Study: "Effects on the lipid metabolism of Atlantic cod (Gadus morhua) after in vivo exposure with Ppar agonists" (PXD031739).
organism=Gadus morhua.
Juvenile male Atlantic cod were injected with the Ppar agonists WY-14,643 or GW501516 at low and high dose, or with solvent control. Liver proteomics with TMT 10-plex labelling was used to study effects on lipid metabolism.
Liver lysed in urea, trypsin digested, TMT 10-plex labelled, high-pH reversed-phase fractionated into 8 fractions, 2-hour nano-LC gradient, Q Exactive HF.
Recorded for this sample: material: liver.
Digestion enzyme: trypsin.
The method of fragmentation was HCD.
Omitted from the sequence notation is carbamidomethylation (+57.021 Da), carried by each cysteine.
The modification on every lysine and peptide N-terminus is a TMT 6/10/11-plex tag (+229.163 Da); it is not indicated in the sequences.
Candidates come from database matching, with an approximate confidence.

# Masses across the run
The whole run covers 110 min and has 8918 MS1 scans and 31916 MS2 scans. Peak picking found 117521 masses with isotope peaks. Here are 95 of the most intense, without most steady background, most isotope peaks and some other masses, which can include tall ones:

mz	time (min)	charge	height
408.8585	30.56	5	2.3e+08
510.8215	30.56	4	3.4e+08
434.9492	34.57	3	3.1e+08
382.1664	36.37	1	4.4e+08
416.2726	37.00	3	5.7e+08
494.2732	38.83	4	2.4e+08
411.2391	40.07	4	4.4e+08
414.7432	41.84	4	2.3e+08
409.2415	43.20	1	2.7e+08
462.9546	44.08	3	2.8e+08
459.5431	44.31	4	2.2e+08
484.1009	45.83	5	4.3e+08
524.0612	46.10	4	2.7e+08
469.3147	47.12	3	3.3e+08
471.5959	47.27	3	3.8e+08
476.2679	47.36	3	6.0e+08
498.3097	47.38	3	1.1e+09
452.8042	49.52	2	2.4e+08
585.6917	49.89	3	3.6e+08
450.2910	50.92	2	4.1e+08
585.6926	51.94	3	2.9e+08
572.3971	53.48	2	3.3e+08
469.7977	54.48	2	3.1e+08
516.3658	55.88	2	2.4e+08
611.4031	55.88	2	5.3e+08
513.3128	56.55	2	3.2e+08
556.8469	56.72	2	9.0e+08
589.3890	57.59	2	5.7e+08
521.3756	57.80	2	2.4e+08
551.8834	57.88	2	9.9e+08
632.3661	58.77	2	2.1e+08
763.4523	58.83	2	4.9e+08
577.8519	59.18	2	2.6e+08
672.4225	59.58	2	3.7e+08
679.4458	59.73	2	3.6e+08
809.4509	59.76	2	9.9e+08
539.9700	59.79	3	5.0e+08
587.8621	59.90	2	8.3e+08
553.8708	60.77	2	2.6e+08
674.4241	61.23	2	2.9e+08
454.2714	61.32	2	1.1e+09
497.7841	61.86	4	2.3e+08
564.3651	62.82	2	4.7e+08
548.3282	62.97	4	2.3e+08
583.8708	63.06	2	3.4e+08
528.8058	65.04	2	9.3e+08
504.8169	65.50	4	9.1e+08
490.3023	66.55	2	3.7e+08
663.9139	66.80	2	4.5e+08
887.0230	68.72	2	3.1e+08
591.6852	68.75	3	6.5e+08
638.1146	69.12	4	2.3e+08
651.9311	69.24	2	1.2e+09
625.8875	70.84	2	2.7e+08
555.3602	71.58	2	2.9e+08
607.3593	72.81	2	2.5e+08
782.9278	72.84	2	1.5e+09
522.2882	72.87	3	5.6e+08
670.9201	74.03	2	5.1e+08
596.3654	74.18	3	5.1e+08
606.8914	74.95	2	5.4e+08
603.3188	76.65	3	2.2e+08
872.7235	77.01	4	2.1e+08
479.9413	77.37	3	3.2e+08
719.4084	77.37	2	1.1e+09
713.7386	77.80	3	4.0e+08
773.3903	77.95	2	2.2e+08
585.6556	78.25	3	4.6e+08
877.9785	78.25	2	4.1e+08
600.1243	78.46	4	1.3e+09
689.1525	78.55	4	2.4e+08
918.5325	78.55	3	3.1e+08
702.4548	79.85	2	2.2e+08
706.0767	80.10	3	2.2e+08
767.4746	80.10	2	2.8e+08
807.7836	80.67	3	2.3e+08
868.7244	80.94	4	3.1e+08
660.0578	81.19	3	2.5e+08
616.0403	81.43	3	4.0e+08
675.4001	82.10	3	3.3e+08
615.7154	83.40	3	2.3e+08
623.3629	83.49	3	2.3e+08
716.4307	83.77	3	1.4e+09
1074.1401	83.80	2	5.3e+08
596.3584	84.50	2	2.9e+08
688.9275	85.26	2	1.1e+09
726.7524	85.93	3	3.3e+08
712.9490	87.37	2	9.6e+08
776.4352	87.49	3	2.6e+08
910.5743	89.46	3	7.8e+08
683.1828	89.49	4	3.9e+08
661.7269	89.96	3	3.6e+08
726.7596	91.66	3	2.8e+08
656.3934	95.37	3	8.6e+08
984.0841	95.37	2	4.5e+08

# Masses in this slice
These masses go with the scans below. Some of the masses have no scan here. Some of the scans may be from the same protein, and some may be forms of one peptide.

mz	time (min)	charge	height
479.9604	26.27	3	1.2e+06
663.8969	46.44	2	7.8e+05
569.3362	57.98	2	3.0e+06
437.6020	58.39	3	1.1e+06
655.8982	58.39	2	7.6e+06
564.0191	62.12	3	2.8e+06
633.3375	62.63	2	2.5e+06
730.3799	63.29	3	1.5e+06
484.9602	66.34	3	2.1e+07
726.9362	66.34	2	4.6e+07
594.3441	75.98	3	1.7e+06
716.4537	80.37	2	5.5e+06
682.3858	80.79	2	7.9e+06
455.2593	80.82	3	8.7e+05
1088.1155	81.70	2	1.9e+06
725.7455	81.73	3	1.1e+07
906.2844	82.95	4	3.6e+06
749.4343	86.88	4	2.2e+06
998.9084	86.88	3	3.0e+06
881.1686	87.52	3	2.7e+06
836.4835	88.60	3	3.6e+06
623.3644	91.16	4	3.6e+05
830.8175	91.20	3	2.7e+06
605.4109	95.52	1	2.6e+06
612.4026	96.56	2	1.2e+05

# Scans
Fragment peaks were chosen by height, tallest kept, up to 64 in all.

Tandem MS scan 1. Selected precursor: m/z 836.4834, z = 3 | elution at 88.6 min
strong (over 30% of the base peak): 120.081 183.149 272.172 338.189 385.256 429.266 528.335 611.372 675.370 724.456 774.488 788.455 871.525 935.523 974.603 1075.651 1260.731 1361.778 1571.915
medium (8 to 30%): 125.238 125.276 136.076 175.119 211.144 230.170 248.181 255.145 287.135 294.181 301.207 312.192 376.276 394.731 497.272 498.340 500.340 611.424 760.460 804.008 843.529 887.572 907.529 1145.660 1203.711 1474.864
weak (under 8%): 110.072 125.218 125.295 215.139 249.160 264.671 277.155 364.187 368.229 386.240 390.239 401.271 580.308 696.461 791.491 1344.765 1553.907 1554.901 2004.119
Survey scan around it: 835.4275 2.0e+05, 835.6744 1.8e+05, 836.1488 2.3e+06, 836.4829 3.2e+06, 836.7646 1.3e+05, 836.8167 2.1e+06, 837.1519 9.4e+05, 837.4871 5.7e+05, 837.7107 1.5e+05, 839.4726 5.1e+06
Leading candidate: AQVM[+15.9949]LFPLTGQTSLYILLPR selected as M+1 (99%)
Source protein: Serpin peptidase inhibitor, clade G (C1 inhibitor), member 1 (A0A8C4ZHL1)
Fragment annotation:
935.523 b6
788.455 b5
675.370 b4
120.081 imm. F
528.335 b3
272.172 y2
1571.915 y14
724.456 b5-CH4SO
183.149 int PL-CO
1260.731 y11
974.603 y8
871.525 b6-CH4SO
385.256 y3
429.266 b2
774.488 y6
1075.651 y9
1361.778 y12
611.372 b4-CH4SO
211.144 int PL
175.119 y1
230.170 cleaved tag
498.340 y4
312.192 int PLT
611.424 y5
887.572 y7
907.529 y16-H2O++
760.460 a5
255.145 y2-NH3
497.272 int PLTGQ
500.340 a3
1203.711 y10
1145.660 b8
294.181 int PLT-H2O
136.076 imm. Y
1474.864 y13
287.135 int TGQ
301.207 b1
1554.901 y14-NH3
1553.907 y14-H2O
277.155 int LY
390.239 int LYI
1344.765 y12-NH3
401.271 a2
364.187 int SLY
249.160 int LY-CO
368.229 y3-NH3
215.139 int LT

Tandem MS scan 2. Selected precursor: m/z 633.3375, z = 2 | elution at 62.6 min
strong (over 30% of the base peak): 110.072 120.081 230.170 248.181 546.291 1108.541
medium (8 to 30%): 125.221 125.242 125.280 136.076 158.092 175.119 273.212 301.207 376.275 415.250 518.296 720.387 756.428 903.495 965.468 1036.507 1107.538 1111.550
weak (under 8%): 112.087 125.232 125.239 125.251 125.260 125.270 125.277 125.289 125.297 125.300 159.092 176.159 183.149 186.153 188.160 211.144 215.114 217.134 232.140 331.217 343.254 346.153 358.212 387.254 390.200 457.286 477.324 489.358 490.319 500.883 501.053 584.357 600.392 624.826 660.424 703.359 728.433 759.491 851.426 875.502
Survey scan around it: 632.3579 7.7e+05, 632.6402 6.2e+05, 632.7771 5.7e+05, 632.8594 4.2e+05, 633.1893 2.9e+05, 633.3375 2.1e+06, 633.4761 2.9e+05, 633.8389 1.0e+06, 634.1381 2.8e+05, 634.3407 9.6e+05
Leading candidate: ANMPLFMGR (99%)
Source protein: Serpin peptidase inhibitor, clade G (C1 inhibitor), member 1 (A0A8C4ZHL1)
Fragment annotation:
230.170 cleaved tag
120.081 imm. F
546.291 b3
175.119 y1
756.428 b5
415.250 b2
720.387 y6
903.495 b6
518.296 a3
301.207 b1
158.092 y1-NH3
273.212 a1
965.468 y8
358.212 int PLF
875.502 a6
215.114 y2-NH3
728.433 a5
851.426 y7
703.359 y6-NH3
112.087 imm. R-NH3
624.826 p-NH3++
232.140 y2
346.153 y3-NH3
387.254 a2

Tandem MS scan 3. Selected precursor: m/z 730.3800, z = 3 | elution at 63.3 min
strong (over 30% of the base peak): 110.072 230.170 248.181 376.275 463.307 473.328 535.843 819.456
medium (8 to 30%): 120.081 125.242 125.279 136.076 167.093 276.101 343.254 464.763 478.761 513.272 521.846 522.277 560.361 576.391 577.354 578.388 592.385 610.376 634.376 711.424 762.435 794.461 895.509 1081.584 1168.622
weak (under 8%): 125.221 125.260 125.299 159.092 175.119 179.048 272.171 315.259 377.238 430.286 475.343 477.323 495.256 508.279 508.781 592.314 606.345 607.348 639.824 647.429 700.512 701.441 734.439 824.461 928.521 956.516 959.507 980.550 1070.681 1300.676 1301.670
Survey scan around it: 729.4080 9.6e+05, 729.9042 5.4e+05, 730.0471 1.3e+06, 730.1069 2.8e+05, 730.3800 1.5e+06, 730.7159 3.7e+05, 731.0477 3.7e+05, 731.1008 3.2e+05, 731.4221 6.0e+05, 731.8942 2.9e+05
Leading candidate: LSFGQGHSWTM[+15.9949]TFSK selected as M+1 (99%)
Source protein: Lysosomal-associated membrane protein 2 (LAMP2, A0A8C5A9E3)
Fragment annotation:
230.170 cleaved tag
110.072 imm. H
376.275 y1
819.456 b6
463.307 y2
895.509 y6-CH4SO
120.081 imm. F
522.277 b8++
711.424 y4
762.435 b5
794.461 y5-CH4SO
610.376 y3
478.761 b7++
513.272 b8-H2O++
577.354 b3
343.254 b1
1081.584 y7-CH4SO
634.376 b4
1168.622 y8-CH4SO
430.286 b2
928.521 a7
956.516 b7
734.439 a5
315.259 a1
159.092 imm. W
959.507 y6

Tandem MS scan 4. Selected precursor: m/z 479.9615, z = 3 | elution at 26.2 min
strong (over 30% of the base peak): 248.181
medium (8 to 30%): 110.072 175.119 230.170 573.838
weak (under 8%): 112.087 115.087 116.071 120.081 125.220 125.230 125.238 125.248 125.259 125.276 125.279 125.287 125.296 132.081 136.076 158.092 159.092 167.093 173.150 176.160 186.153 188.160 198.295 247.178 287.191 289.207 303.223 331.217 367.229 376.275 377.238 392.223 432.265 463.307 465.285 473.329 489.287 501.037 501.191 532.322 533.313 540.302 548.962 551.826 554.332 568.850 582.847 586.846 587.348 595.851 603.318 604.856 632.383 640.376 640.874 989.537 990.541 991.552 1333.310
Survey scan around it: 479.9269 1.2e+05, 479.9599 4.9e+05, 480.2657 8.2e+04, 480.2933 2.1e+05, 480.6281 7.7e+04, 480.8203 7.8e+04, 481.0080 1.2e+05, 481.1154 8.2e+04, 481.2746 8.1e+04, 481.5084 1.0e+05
Leading candidate: TTLPRAPPLSR (40%)
Source protein: Leucine zipper, putative tumor suppressor family member 3b (lzts3b, A0A8C5B5U1), if the peptide is right
Fragment annotation:
230.170 cleaved tag
175.119 y1
632.383 b10++
331.217 b1
640.376 y6
158.092 y1-NH3
432.265 b2
303.223 a1
554.332 y10++
112.087 imm. R-NH3
532.322 b8++

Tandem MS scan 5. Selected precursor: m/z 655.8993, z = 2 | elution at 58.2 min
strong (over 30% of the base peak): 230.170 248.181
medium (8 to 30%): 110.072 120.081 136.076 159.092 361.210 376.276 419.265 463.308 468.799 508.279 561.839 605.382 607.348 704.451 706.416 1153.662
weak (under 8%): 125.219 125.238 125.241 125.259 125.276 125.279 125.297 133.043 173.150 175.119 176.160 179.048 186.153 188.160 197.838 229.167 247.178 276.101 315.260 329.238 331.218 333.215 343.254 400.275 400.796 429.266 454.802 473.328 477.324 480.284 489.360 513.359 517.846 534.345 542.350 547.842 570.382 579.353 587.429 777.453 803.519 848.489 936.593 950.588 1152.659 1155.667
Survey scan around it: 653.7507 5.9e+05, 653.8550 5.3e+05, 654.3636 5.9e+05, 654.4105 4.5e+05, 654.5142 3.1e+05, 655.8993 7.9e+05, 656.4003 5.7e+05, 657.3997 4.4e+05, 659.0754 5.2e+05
Leading candidate: MFVVAASK (99%)
Source protein: VWFA domain-containing protein (A0A8C5F4S3)
Fragment annotation:
230.170 cleaved tag
376.276 y1
120.081 imm. F
361.210 b1
508.279 b2
605.382 y4
607.348 b3
704.451 y5
706.416 b4
463.308 y2
333.215 a1
534.345 y3
777.453 b5
950.588 y7
803.519 y6
848.489 b6
480.284 a2
579.353 a3

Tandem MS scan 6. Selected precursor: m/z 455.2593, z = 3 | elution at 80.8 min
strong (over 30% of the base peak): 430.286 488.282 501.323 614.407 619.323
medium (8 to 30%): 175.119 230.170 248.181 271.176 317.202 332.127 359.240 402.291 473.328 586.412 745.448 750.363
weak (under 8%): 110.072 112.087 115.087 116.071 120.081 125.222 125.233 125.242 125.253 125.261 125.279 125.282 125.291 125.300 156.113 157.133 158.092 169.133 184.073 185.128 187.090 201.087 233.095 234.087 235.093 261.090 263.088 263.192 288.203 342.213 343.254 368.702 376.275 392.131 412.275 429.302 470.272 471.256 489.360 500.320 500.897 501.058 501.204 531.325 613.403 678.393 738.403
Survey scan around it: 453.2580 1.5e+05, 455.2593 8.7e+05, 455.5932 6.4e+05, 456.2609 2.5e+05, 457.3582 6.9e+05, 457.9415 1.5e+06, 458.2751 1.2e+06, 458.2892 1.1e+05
Leading candidate: SLALMMEALR (99%)
Source protein: Serpin peptidase inhibitor, clade G (C1 inhibitor), member 1 (A0A8C4ZHL1)
Fragment annotation:
501.323 b3
614.407 b4
619.323 y5
430.286 b2
488.282 y4
175.119 y1
359.240 y3
750.363 y6
317.202 b1
230.170 cleaved tag
473.328 a3
745.448 b5
586.412 a4
332.127 int MEA
271.176 y2-NH3
402.291 a2
261.090 int ME
158.092 y1-NH3
470.272 y4-H2O
288.203 y2
342.213 y3-NH3
235.093 int MM-CO
157.133 int LA-CO
233.095 int ME-CO
185.128 int LA
201.087 int EA
263.088 int MM
412.275 b2-H2O
392.131 int MME
112.087 imm. R-NH3
471.256 y4-NH3

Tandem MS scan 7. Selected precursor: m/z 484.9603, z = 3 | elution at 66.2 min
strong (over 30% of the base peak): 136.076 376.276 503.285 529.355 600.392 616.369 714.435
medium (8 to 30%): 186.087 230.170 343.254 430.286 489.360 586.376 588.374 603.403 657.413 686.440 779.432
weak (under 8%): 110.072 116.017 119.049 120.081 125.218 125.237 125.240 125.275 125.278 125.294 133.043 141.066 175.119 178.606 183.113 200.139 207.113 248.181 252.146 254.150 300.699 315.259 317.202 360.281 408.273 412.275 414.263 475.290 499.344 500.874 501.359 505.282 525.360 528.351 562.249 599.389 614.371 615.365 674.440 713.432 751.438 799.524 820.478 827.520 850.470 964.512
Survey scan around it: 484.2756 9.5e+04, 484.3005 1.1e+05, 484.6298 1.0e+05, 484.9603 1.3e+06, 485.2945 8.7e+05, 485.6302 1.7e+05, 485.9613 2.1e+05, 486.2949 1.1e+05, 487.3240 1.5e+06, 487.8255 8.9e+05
Leading candidate: LCLYANLK (99%)
Source protein: Lysosomal-associated membrane protein 2 (LAMP2, A0A8C5A9E3)
Fragment annotation:
503.285 b2
136.076 imm. Y
376.276 y1
616.369 b3
230.170 cleaved tag
588.374 a3
603.403 y3
779.432 b4
489.360 y2
343.254 b1
586.376 y3-NH3
186.087 int AN
657.413 y4-NH3
674.440 y4
475.290 a2
751.438 a4
850.470 b5
964.512 b6
315.259 a1
133.043 imm. C(cam)
820.478 y5-NH3

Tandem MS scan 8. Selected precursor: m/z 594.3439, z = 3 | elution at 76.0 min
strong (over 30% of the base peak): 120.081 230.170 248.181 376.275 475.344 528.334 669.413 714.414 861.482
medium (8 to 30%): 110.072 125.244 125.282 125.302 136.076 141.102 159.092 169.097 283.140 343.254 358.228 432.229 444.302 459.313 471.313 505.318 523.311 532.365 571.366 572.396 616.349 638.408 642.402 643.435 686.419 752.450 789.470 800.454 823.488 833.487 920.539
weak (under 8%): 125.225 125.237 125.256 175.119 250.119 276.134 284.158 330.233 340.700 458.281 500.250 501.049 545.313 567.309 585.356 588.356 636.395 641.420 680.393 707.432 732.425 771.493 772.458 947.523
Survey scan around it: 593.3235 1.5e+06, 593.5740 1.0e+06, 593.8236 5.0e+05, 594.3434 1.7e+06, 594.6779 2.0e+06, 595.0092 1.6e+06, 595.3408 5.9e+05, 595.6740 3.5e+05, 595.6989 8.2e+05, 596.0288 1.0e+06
Leading candidate: QIGWFPANYVK (99%)
Source protein: Intersectin 1 (SH3 domain protein) (A0A8C5FHE8)
Fragment annotation:
120.081 imm. F
376.275 y1
230.170 cleaved tag
528.334 b3
475.344 y2
714.414 b4
861.482 b5
686.419 a4
358.228 b1
136.076 imm. Y
752.450 y4
159.092 imm. W
471.313 b2
638.408 y3
283.140 int PAN
169.097 int PA
833.487 a5
141.102 int PA-CO
823.488 y5
920.539 y6
330.233 a1

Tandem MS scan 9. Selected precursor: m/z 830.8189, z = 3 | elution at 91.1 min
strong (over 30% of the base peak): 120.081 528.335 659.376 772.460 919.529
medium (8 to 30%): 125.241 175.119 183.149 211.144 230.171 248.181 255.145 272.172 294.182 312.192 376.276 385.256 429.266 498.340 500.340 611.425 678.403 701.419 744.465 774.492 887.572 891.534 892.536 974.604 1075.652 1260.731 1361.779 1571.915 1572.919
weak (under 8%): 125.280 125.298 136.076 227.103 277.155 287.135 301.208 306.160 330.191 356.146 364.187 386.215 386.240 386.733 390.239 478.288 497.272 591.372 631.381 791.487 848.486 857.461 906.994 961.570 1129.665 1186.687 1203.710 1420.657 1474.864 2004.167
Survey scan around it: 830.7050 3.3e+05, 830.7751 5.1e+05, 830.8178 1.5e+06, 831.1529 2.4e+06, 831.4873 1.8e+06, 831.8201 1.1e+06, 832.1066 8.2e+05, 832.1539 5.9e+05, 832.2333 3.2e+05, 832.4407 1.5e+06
Leading candidate: AQVMLFPLTGQTSLYILLPR (99%)
Source protein: Serpin peptidase inhibitor, clade G (C1 inhibitor), member 1 (A0A8C4ZHL1)
Fragment annotation:
772.460 b5
919.529 b6
659.376 b4
120.081 imm. F
528.335 b3
272.172 y2
385.256 y3
974.604 y8
183.149 int PL-CO
774.492 y6
1260.731 y11
1075.652 y9
429.266 b2
211.144 int PL
230.171 cleaved tag
1361.779 y12
498.340 y4
175.119 y1
611.425 y5
891.534 a6
312.192 int PLT
255.145 y2-NH3
1572.919 y14 13C
887.572 y7
1571.915 y14
294.182 int PLT-H2O
744.465 a5
500.340 a3
136.076 imm. Y
1129.665 b8
1203.710 y10
287.135 int TGQ
497.272 int PLTGQ
301.208 b1
277.155 int LY
1474.864 y13
390.239 int LYI
631.381 a4
364.187 int SLY
1186.687 y10-NH3

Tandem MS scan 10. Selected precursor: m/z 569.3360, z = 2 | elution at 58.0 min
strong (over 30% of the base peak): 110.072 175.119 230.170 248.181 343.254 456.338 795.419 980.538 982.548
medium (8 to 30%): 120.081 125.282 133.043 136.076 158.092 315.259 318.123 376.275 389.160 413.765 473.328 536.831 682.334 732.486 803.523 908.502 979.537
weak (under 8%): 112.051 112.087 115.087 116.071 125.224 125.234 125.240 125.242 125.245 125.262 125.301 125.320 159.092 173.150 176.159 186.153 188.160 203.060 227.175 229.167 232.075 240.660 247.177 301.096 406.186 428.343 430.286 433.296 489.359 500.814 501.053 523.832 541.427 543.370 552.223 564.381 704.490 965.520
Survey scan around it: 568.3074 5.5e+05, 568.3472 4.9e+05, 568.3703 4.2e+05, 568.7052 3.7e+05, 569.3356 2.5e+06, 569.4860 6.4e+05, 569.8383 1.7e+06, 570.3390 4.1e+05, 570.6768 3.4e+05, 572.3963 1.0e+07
Leading candidate: ILLYACR (95%)
Source protein: DNA-directed RNA polymerase subunit (polr2i, A0A8C5F842)
Fragment annotation:
230.170 cleaved tag
175.119 y1
456.338 b2
343.254 b1
795.419 y6
732.486 b4
136.076 imm. Y
315.259 a1
318.123 y2-NH3
803.523 b5
133.043 imm. C(cam)
158.092 y1-NH3
682.334 y5
389.160 y3-NH3
552.223 y4-NH3
112.087 imm. R-NH3
406.186 y3
428.343 a2
541.427 a3
704.490 a4

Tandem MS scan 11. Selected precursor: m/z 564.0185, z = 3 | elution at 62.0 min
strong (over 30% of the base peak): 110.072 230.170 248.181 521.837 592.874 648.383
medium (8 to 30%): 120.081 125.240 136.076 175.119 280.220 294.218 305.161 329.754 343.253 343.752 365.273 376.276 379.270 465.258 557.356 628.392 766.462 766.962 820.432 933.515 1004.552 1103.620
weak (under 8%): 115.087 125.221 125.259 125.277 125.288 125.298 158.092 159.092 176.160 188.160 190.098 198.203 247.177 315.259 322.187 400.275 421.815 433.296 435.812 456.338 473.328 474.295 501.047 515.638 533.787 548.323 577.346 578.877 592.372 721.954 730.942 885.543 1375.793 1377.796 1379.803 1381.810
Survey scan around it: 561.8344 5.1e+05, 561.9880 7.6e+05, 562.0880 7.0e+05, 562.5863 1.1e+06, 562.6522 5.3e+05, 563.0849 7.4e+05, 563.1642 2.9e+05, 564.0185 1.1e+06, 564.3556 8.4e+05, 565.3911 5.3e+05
Leading candidate: KVALGDAAAIFR (99%)
Source protein: VWFA domain-containing protein (A0A8C5F4S3)
Fragment annotation:
230.170 cleaved tag
592.874 b8++
521.837 b6++
648.383 y6
120.081 imm. F
175.119 y1
379.270 b3++
557.356 b7++
628.392 b9++
820.432 y8
294.218 b1++
343.752 b2++
305.161 y2-NH3
1004.552 y10
933.515 y9
1103.620 y11
158.092 y1-NH3
435.812 b4++
577.346 y5
322.187 y2

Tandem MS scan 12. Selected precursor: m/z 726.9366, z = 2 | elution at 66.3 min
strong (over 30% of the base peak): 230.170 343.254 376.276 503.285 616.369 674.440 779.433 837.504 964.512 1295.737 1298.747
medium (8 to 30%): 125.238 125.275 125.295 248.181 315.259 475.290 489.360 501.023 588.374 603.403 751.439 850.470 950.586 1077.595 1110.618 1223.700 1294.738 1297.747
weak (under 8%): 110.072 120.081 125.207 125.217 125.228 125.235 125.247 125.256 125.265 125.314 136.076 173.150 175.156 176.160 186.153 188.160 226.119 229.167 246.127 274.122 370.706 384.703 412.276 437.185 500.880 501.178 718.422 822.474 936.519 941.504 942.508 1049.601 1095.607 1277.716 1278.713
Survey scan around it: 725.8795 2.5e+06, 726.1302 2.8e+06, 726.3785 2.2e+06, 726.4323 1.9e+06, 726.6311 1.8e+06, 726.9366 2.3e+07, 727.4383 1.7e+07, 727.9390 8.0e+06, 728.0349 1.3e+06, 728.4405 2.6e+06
The same neutral mass as scan 7, at another charge and at about the same time. Recurring here: scan 7's b3, b4, b5, b6, y1, y2, y3 and y4.
Leading candidate: LCLYANLK (99%)
Source protein: Lysosomal-associated membrane protein 2 (LAMP2, A0A8C5A9E3)
Fragment annotation:
230.170 cleaved tag
503.285 b2
376.276 y1
779.433 b4
616.369 b3
674.440 y4
343.254 b1
837.504 y5
964.512 b6
850.470 b5
315.259 a1
603.403 y3
1110.618 y7
489.360 y2
588.374 a3
950.586 y6
475.290 a2
1077.595 b7
751.439 a4
718.422 p-NH3++
437.185 int CLY
274.122 int CL
936.519 a6
246.127 int CL-CO
822.474 a5
1049.601 a7
136.076 imm. Y

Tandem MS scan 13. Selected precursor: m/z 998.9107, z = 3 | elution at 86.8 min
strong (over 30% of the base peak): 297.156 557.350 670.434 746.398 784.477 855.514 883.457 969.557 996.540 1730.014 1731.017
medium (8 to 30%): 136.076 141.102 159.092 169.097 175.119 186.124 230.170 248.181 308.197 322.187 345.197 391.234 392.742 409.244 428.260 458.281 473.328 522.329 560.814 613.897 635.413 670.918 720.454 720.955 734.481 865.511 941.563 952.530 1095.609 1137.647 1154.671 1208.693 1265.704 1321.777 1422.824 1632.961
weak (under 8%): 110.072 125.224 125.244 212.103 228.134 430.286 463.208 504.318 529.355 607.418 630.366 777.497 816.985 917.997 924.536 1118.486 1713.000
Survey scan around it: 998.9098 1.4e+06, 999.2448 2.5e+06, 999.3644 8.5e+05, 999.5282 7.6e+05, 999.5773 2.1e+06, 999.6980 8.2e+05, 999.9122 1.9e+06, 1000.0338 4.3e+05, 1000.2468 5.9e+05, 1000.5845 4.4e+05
Leading candidate: DIVINANPAQPPLTLLVLHGLLCQR (99%)
Source protein: Aminoacyl tRNA synthetase complex interacting multifunctional protein 2 (aimp2, A0A8C4Z1N3)
Fragment annotation:
969.557 b7
557.350 b3
1731.017 y15 13C
1730.014 y15
855.514 b6
670.434 b4
784.477 b5
996.540 y8
883.457 y7
746.398 y6
297.156 int PAQ
458.281 b2
865.511 y15++
1095.609 y9
1632.961 y14
230.170 cleaved tag
1208.693 y10
1265.704 b10
1137.647 b9
345.197 b1
635.413 int PPLTLL
941.563 a7
169.097 int PA
308.197 int PPL
1422.824 y12
1321.777 y11
409.244 int PPLT
522.329 int PPLTL
175.119 y1
141.102 int PA-CO
952.530 b7-NH3
430.286 a2
110.072 imm. H
228.134 int IN
212.103 int NP
816.985 y14++
529.355 a3
1713.000 y15-NH3
463.208 y3

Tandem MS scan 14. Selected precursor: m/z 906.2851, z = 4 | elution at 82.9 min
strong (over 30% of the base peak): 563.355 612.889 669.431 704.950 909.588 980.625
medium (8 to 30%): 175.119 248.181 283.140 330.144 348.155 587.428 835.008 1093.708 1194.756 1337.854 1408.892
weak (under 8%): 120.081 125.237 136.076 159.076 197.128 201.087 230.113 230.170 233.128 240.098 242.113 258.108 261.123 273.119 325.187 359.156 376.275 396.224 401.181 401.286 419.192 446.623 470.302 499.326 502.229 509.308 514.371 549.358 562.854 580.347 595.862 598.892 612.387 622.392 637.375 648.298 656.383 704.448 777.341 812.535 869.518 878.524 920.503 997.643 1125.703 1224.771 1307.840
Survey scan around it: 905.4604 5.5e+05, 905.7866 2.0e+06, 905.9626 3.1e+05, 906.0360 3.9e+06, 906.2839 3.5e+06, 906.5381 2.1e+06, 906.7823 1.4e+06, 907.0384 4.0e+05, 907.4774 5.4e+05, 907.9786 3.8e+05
Leading candidate: KPEIAQVIAPYSATGAEQLTLAPGQLILIR selected as M+2 (95%)
Source protein: Intersectin 1 (SH3 domain protein) (A0A8C5FHE8)
Fragment annotation:
704.950 b9++
909.588 y8
612.889 b7++
669.431 b8++
980.625 y9
563.355 b6++
1194.756 y11
1408.892 b9
1093.708 y10
1337.854 b8
587.428 b1
175.119 y1
330.144 int PYS-H2O
835.008 b11++
283.140 int PGQ
348.155 int PYS
1224.771 b7
396.224 int PGQL
1307.840 y12
230.170 cleaved tag
233.128 int PY-CO
258.108 int EQ
878.524 b12++
1125.703 b6
509.308 int PGQLI
419.192 int APYS
240.098 int EQ-H2O
401.286 y3
261.123 int PY
869.518 b12-H2O++
499.326 b5++
997.643 b5
201.087 int AE
812.535 y7
230.113 int ATG
622.392 int PGQLIL
359.156 int TGAE
514.371 y4
136.076 imm. Y
159.076 int SA

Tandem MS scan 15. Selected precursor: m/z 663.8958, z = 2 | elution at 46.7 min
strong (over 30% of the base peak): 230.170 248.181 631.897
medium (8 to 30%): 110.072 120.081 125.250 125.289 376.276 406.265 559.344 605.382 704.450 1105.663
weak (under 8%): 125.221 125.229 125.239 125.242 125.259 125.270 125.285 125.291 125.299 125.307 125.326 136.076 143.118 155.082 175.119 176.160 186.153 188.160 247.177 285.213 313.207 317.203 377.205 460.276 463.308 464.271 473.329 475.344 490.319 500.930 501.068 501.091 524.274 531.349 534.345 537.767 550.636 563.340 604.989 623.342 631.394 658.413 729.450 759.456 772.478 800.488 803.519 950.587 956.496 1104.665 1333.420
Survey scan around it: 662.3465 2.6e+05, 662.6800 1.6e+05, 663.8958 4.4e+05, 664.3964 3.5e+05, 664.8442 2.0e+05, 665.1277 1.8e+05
Relative to scan 5, this peptide measures about 15.99 Da heavier. The peaks in common include that scan's y1, y2, y3, y4, y5, y6 and y7. Shifted by that mass: scan 5's b1 to 377.205, b2 to 524.274, b3 to 623.342.
Leading candidate: M[+15.9949]FVVAASK (99%)
Source protein: VWFA domain-containing protein (A0A8C5F4S3)
Fragment annotation:
631.897 p-CH4SO++
230.170 cleaved tag
376.276 y1
120.081 imm. F
605.382 y4
704.450 y5
559.344 b3-CH4SO
534.345 y3
658.413 b4-CH4SO
463.308 y2
460.276 b2-CH4SO
729.450 b5-CH4SO
950.587 y7
803.519 y6
377.205 b1
800.488 b6-CH4SO
623.342 b3
524.274 b2

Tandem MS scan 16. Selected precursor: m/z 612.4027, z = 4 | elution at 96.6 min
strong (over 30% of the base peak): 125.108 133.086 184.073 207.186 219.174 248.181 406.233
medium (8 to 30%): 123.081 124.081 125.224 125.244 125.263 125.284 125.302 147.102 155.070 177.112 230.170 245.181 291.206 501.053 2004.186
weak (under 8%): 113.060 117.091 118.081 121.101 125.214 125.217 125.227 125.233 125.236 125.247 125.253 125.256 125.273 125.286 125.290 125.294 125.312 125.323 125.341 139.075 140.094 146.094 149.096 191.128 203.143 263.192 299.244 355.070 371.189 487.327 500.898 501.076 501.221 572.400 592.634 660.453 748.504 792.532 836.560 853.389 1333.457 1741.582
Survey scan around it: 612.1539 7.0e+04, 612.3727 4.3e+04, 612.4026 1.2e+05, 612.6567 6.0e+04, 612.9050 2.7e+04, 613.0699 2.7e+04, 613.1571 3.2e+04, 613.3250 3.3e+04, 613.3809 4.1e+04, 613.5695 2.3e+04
Leading candidate: not identified

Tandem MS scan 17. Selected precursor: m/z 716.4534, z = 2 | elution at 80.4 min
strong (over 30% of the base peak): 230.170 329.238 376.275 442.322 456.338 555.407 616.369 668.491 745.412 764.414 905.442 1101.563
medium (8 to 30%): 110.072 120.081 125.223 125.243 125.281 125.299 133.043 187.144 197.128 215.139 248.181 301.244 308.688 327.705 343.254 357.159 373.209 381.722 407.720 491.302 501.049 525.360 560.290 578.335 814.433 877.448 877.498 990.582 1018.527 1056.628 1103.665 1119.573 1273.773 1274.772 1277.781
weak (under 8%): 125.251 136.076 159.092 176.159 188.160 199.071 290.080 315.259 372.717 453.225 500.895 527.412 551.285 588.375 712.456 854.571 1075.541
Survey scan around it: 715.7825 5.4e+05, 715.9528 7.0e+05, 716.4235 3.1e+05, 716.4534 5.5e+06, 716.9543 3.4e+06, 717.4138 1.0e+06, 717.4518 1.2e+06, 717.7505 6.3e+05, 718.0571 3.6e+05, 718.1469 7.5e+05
Leading candidate: VLLLWSDK (99%)
Source protein: Serpin peptidase inhibitor, clade G (C1 inhibitor), member 1 (A0A8C4ZHL1)
Fragment annotation:
230.170 cleaved tag
376.275 y1
555.407 b3
442.322 b2
329.238 b1
668.491 b4
764.414 y4
578.335 y3
877.498 y5
301.244 a1
1103.665 y7
990.582 y6
1056.628 b7
491.302 y2
854.571 b5
527.412 a3
159.092 imm. W

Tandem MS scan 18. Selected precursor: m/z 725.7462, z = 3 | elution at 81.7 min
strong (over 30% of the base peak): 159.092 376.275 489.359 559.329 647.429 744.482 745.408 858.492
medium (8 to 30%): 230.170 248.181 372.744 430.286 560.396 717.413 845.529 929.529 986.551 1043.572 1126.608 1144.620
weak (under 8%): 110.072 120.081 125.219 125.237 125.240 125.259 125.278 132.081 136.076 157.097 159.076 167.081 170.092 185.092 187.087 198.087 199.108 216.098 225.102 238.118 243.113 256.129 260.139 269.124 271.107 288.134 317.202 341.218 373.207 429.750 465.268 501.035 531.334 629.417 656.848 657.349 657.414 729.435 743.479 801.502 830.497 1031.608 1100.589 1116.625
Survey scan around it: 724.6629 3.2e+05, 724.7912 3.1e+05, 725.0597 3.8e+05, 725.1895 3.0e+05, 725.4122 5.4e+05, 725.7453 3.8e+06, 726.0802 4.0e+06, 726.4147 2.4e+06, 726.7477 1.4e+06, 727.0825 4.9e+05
Leading candidate: SLEWIAGGTWTPSALK (99%)
Source protein: VWFA domain-containing protein (A0A8C5F4S3)
Fragment annotation:
744.482 y5
745.408 b4
159.092 imm. W
559.329 b3
376.275 y1
858.492 b5
647.429 y4
489.359 y2
560.396 y3
929.529 b6
230.170 cleaved tag
845.529 y6
1043.572 b8
1144.620 b9
1126.608 b9-H2O
372.744 y5++
986.551 b7
717.413 a4
430.286 b2
256.129 int PSA
185.092 int PS
238.118 int PSA-H2O
830.497 a5
317.202 b1
157.097 int PS-CO
288.134 int TW
159.076 int GT
167.081 int PS-H2O
1116.625 a9
531.334 a3
260.139 int TW-CO
1031.608 y7
216.098 int GGT
629.417 y4-H2O
198.087 int GGT-H2O
199.108 int TP

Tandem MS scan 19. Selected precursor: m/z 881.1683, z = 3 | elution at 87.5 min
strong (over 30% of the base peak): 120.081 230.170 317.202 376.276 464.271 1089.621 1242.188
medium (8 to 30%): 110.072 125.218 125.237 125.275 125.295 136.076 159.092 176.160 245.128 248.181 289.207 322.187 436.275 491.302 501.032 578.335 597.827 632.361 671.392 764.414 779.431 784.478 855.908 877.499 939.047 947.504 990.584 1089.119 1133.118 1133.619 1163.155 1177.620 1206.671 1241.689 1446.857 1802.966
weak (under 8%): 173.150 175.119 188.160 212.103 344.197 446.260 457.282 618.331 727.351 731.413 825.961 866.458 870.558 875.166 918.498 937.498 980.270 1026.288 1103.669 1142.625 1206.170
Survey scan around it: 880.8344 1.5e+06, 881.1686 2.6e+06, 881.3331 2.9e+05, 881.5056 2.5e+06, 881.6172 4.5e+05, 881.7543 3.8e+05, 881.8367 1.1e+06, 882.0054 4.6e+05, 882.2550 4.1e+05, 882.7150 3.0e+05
Leading candidate: SFPAFSATRPFVLLLWSDK selected as M+1 (99%)
Source protein: Serpin peptidase inhibitor, clade G (C1 inhibitor), member 1 (A0A8C4ZHL1)
Fragment annotation:
230.170 cleaved tag
376.276 y1
317.202 b1
464.271 b2
1089.621 y17++ 13C
120.081 imm. F
764.414 y4
578.335 y3
1089.119 y17++
436.275 a2
1133.619 b18++ 13C
877.499 y5
159.092 imm. W
1446.857 y10
939.047 b15++
1133.118 b18++
597.827 b9++
289.207 a1
1177.620 b9-NH3
491.302 y2
632.361 b4
779.431 b5
245.128 int FP
990.584 y6
937.498 b7
875.166 p-NH3+++
344.197 int PFV
825.961 b13++
457.282 int PFVL
1103.669 y7
446.260 b2-H2O
866.458 b6

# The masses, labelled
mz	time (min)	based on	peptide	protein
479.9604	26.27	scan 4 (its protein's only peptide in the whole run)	TTLPRAPPLSR (only a guess)	lzts3b, if the peptide is right (rests on one peptide)
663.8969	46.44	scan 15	M[+15.9949]FVVAASK	VWFA domain-containing protein (A0A8C5F4S3)
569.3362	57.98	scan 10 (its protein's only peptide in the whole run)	ILLYACR	polr2i (rests on one peptide)
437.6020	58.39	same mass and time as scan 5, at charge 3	MFVVAASK	VWFA domain-containing protein (A0A8C5F4S3)
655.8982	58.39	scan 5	MFVVAASK	VWFA domain-containing protein (A0A8C5F4S3)
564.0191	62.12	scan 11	KVALGDAAAIFR	VWFA domain-containing protein (A0A8C5F4S3)
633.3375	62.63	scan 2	ANMPLFMGR	Serpin peptidase inhibitor, clade G (C1 inhibitor), member 1 (A0A8C4ZHL1)
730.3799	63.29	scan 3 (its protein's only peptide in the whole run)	LSFGQGHSWTM[+15.9949]TFSK selected as M+1	LAMP2 (rests on one peptide)
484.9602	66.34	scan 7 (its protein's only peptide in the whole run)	LCLYANLK	LAMP2 (rests on one peptide)
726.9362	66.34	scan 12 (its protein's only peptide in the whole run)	LCLYANLK	LAMP2 (rests on one peptide)
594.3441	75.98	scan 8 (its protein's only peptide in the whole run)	QIGWFPANYVK	Intersectin 1 (SH3 domain protein) (A0A8C5FHE8) (rests on one peptide)
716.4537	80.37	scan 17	VLLLWSDK	Serpin peptidase inhibitor, clade G (C1 inhibitor), member 1 (A0A8C4ZHL1)
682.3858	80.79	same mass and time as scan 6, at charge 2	SLALMMEALR	Serpin peptidase inhibitor, clade G (C1 inhibitor), member 1 (A0A8C4ZHL1)
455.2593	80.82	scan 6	SLALMMEALR	Serpin peptidase inhibitor, clade G (C1 inhibitor), member 1 (A0A8C4ZHL1)
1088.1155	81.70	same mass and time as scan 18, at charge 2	SLEWIAGGTWTPSALK	VWFA domain-containing protein (A0A8C5F4S3)
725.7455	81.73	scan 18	SLEWIAGGTWTPSALK	VWFA domain-containing protein (A0A8C5F4S3)
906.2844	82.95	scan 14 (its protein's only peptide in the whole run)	KPEIAQVIAPYSATGAEQLTLAPGQLILIR selected as M+2	Intersectin 1 (SH3 domain protein) (A0A8C5FHE8) (rests on one peptide)
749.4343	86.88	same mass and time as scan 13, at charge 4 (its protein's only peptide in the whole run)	DIVINANPAQPPLTLLVLHGLLCQR	aimp2 (rests on one peptide)
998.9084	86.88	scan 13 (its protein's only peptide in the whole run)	DIVINANPAQPPLTLLVLHGLLCQR	aimp2 (rests on one peptide)
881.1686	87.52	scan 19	SFPAFSATRPFVLLLWSDK selected as M+1	Serpin peptidase inhibitor, clade G (C1 inhibitor), member 1 (A0A8C4ZHL1)
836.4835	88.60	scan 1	AQVM[+15.9949]LFPLTGQTSLYILLPR selected as M+1	Serpin peptidase inhibitor, clade G (C1 inhibitor), member 1 (A0A8C4ZHL1)
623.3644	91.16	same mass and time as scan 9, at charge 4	AQVMLFPLTGQTSLYILLPR	Serpin peptidase inhibitor, clade G (C1 inhibitor), member 1 (A0A8C4ZHL1)
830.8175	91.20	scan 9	AQVMLFPLTGQTSLYILLPR	Serpin peptidase inhibitor, clade G (C1 inhibitor), member 1 (A0A8C4ZHL1)
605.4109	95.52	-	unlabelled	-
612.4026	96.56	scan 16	unlabelled	-

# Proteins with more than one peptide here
- Scans 1, 2, 6, 9, 17 and 19: 5 peptides of Serpin peptidase inhibitor, clade G (C1 inhibitor), member 1 (A0A8C4ZHL1). These scans cover residues 323-342, 360-369 and 449-476 of its 480 residues.
- Scans 3, 7 and 12: 2 peptides of Lysosomal-associated membrane protein 2 (LAMP2, A0A8C5A9E3). These scans cover residues 34-41 and 82-96 of its 415 residues.
- Scans 5, 11, 15 and 18: 3 peptides of VWFA domain-containing protein (A0A8C5F4S3). These scans cover residues 234-241, 742-757 and 1038-1049 of its 1070 residues.
- Scans 8 and 14: 2 peptides of Intersectin 1 (SH3 domain protein) (A0A8C5FHE8). These scans cover residues 983-1012 and 1032-1042 of its 1634 residues.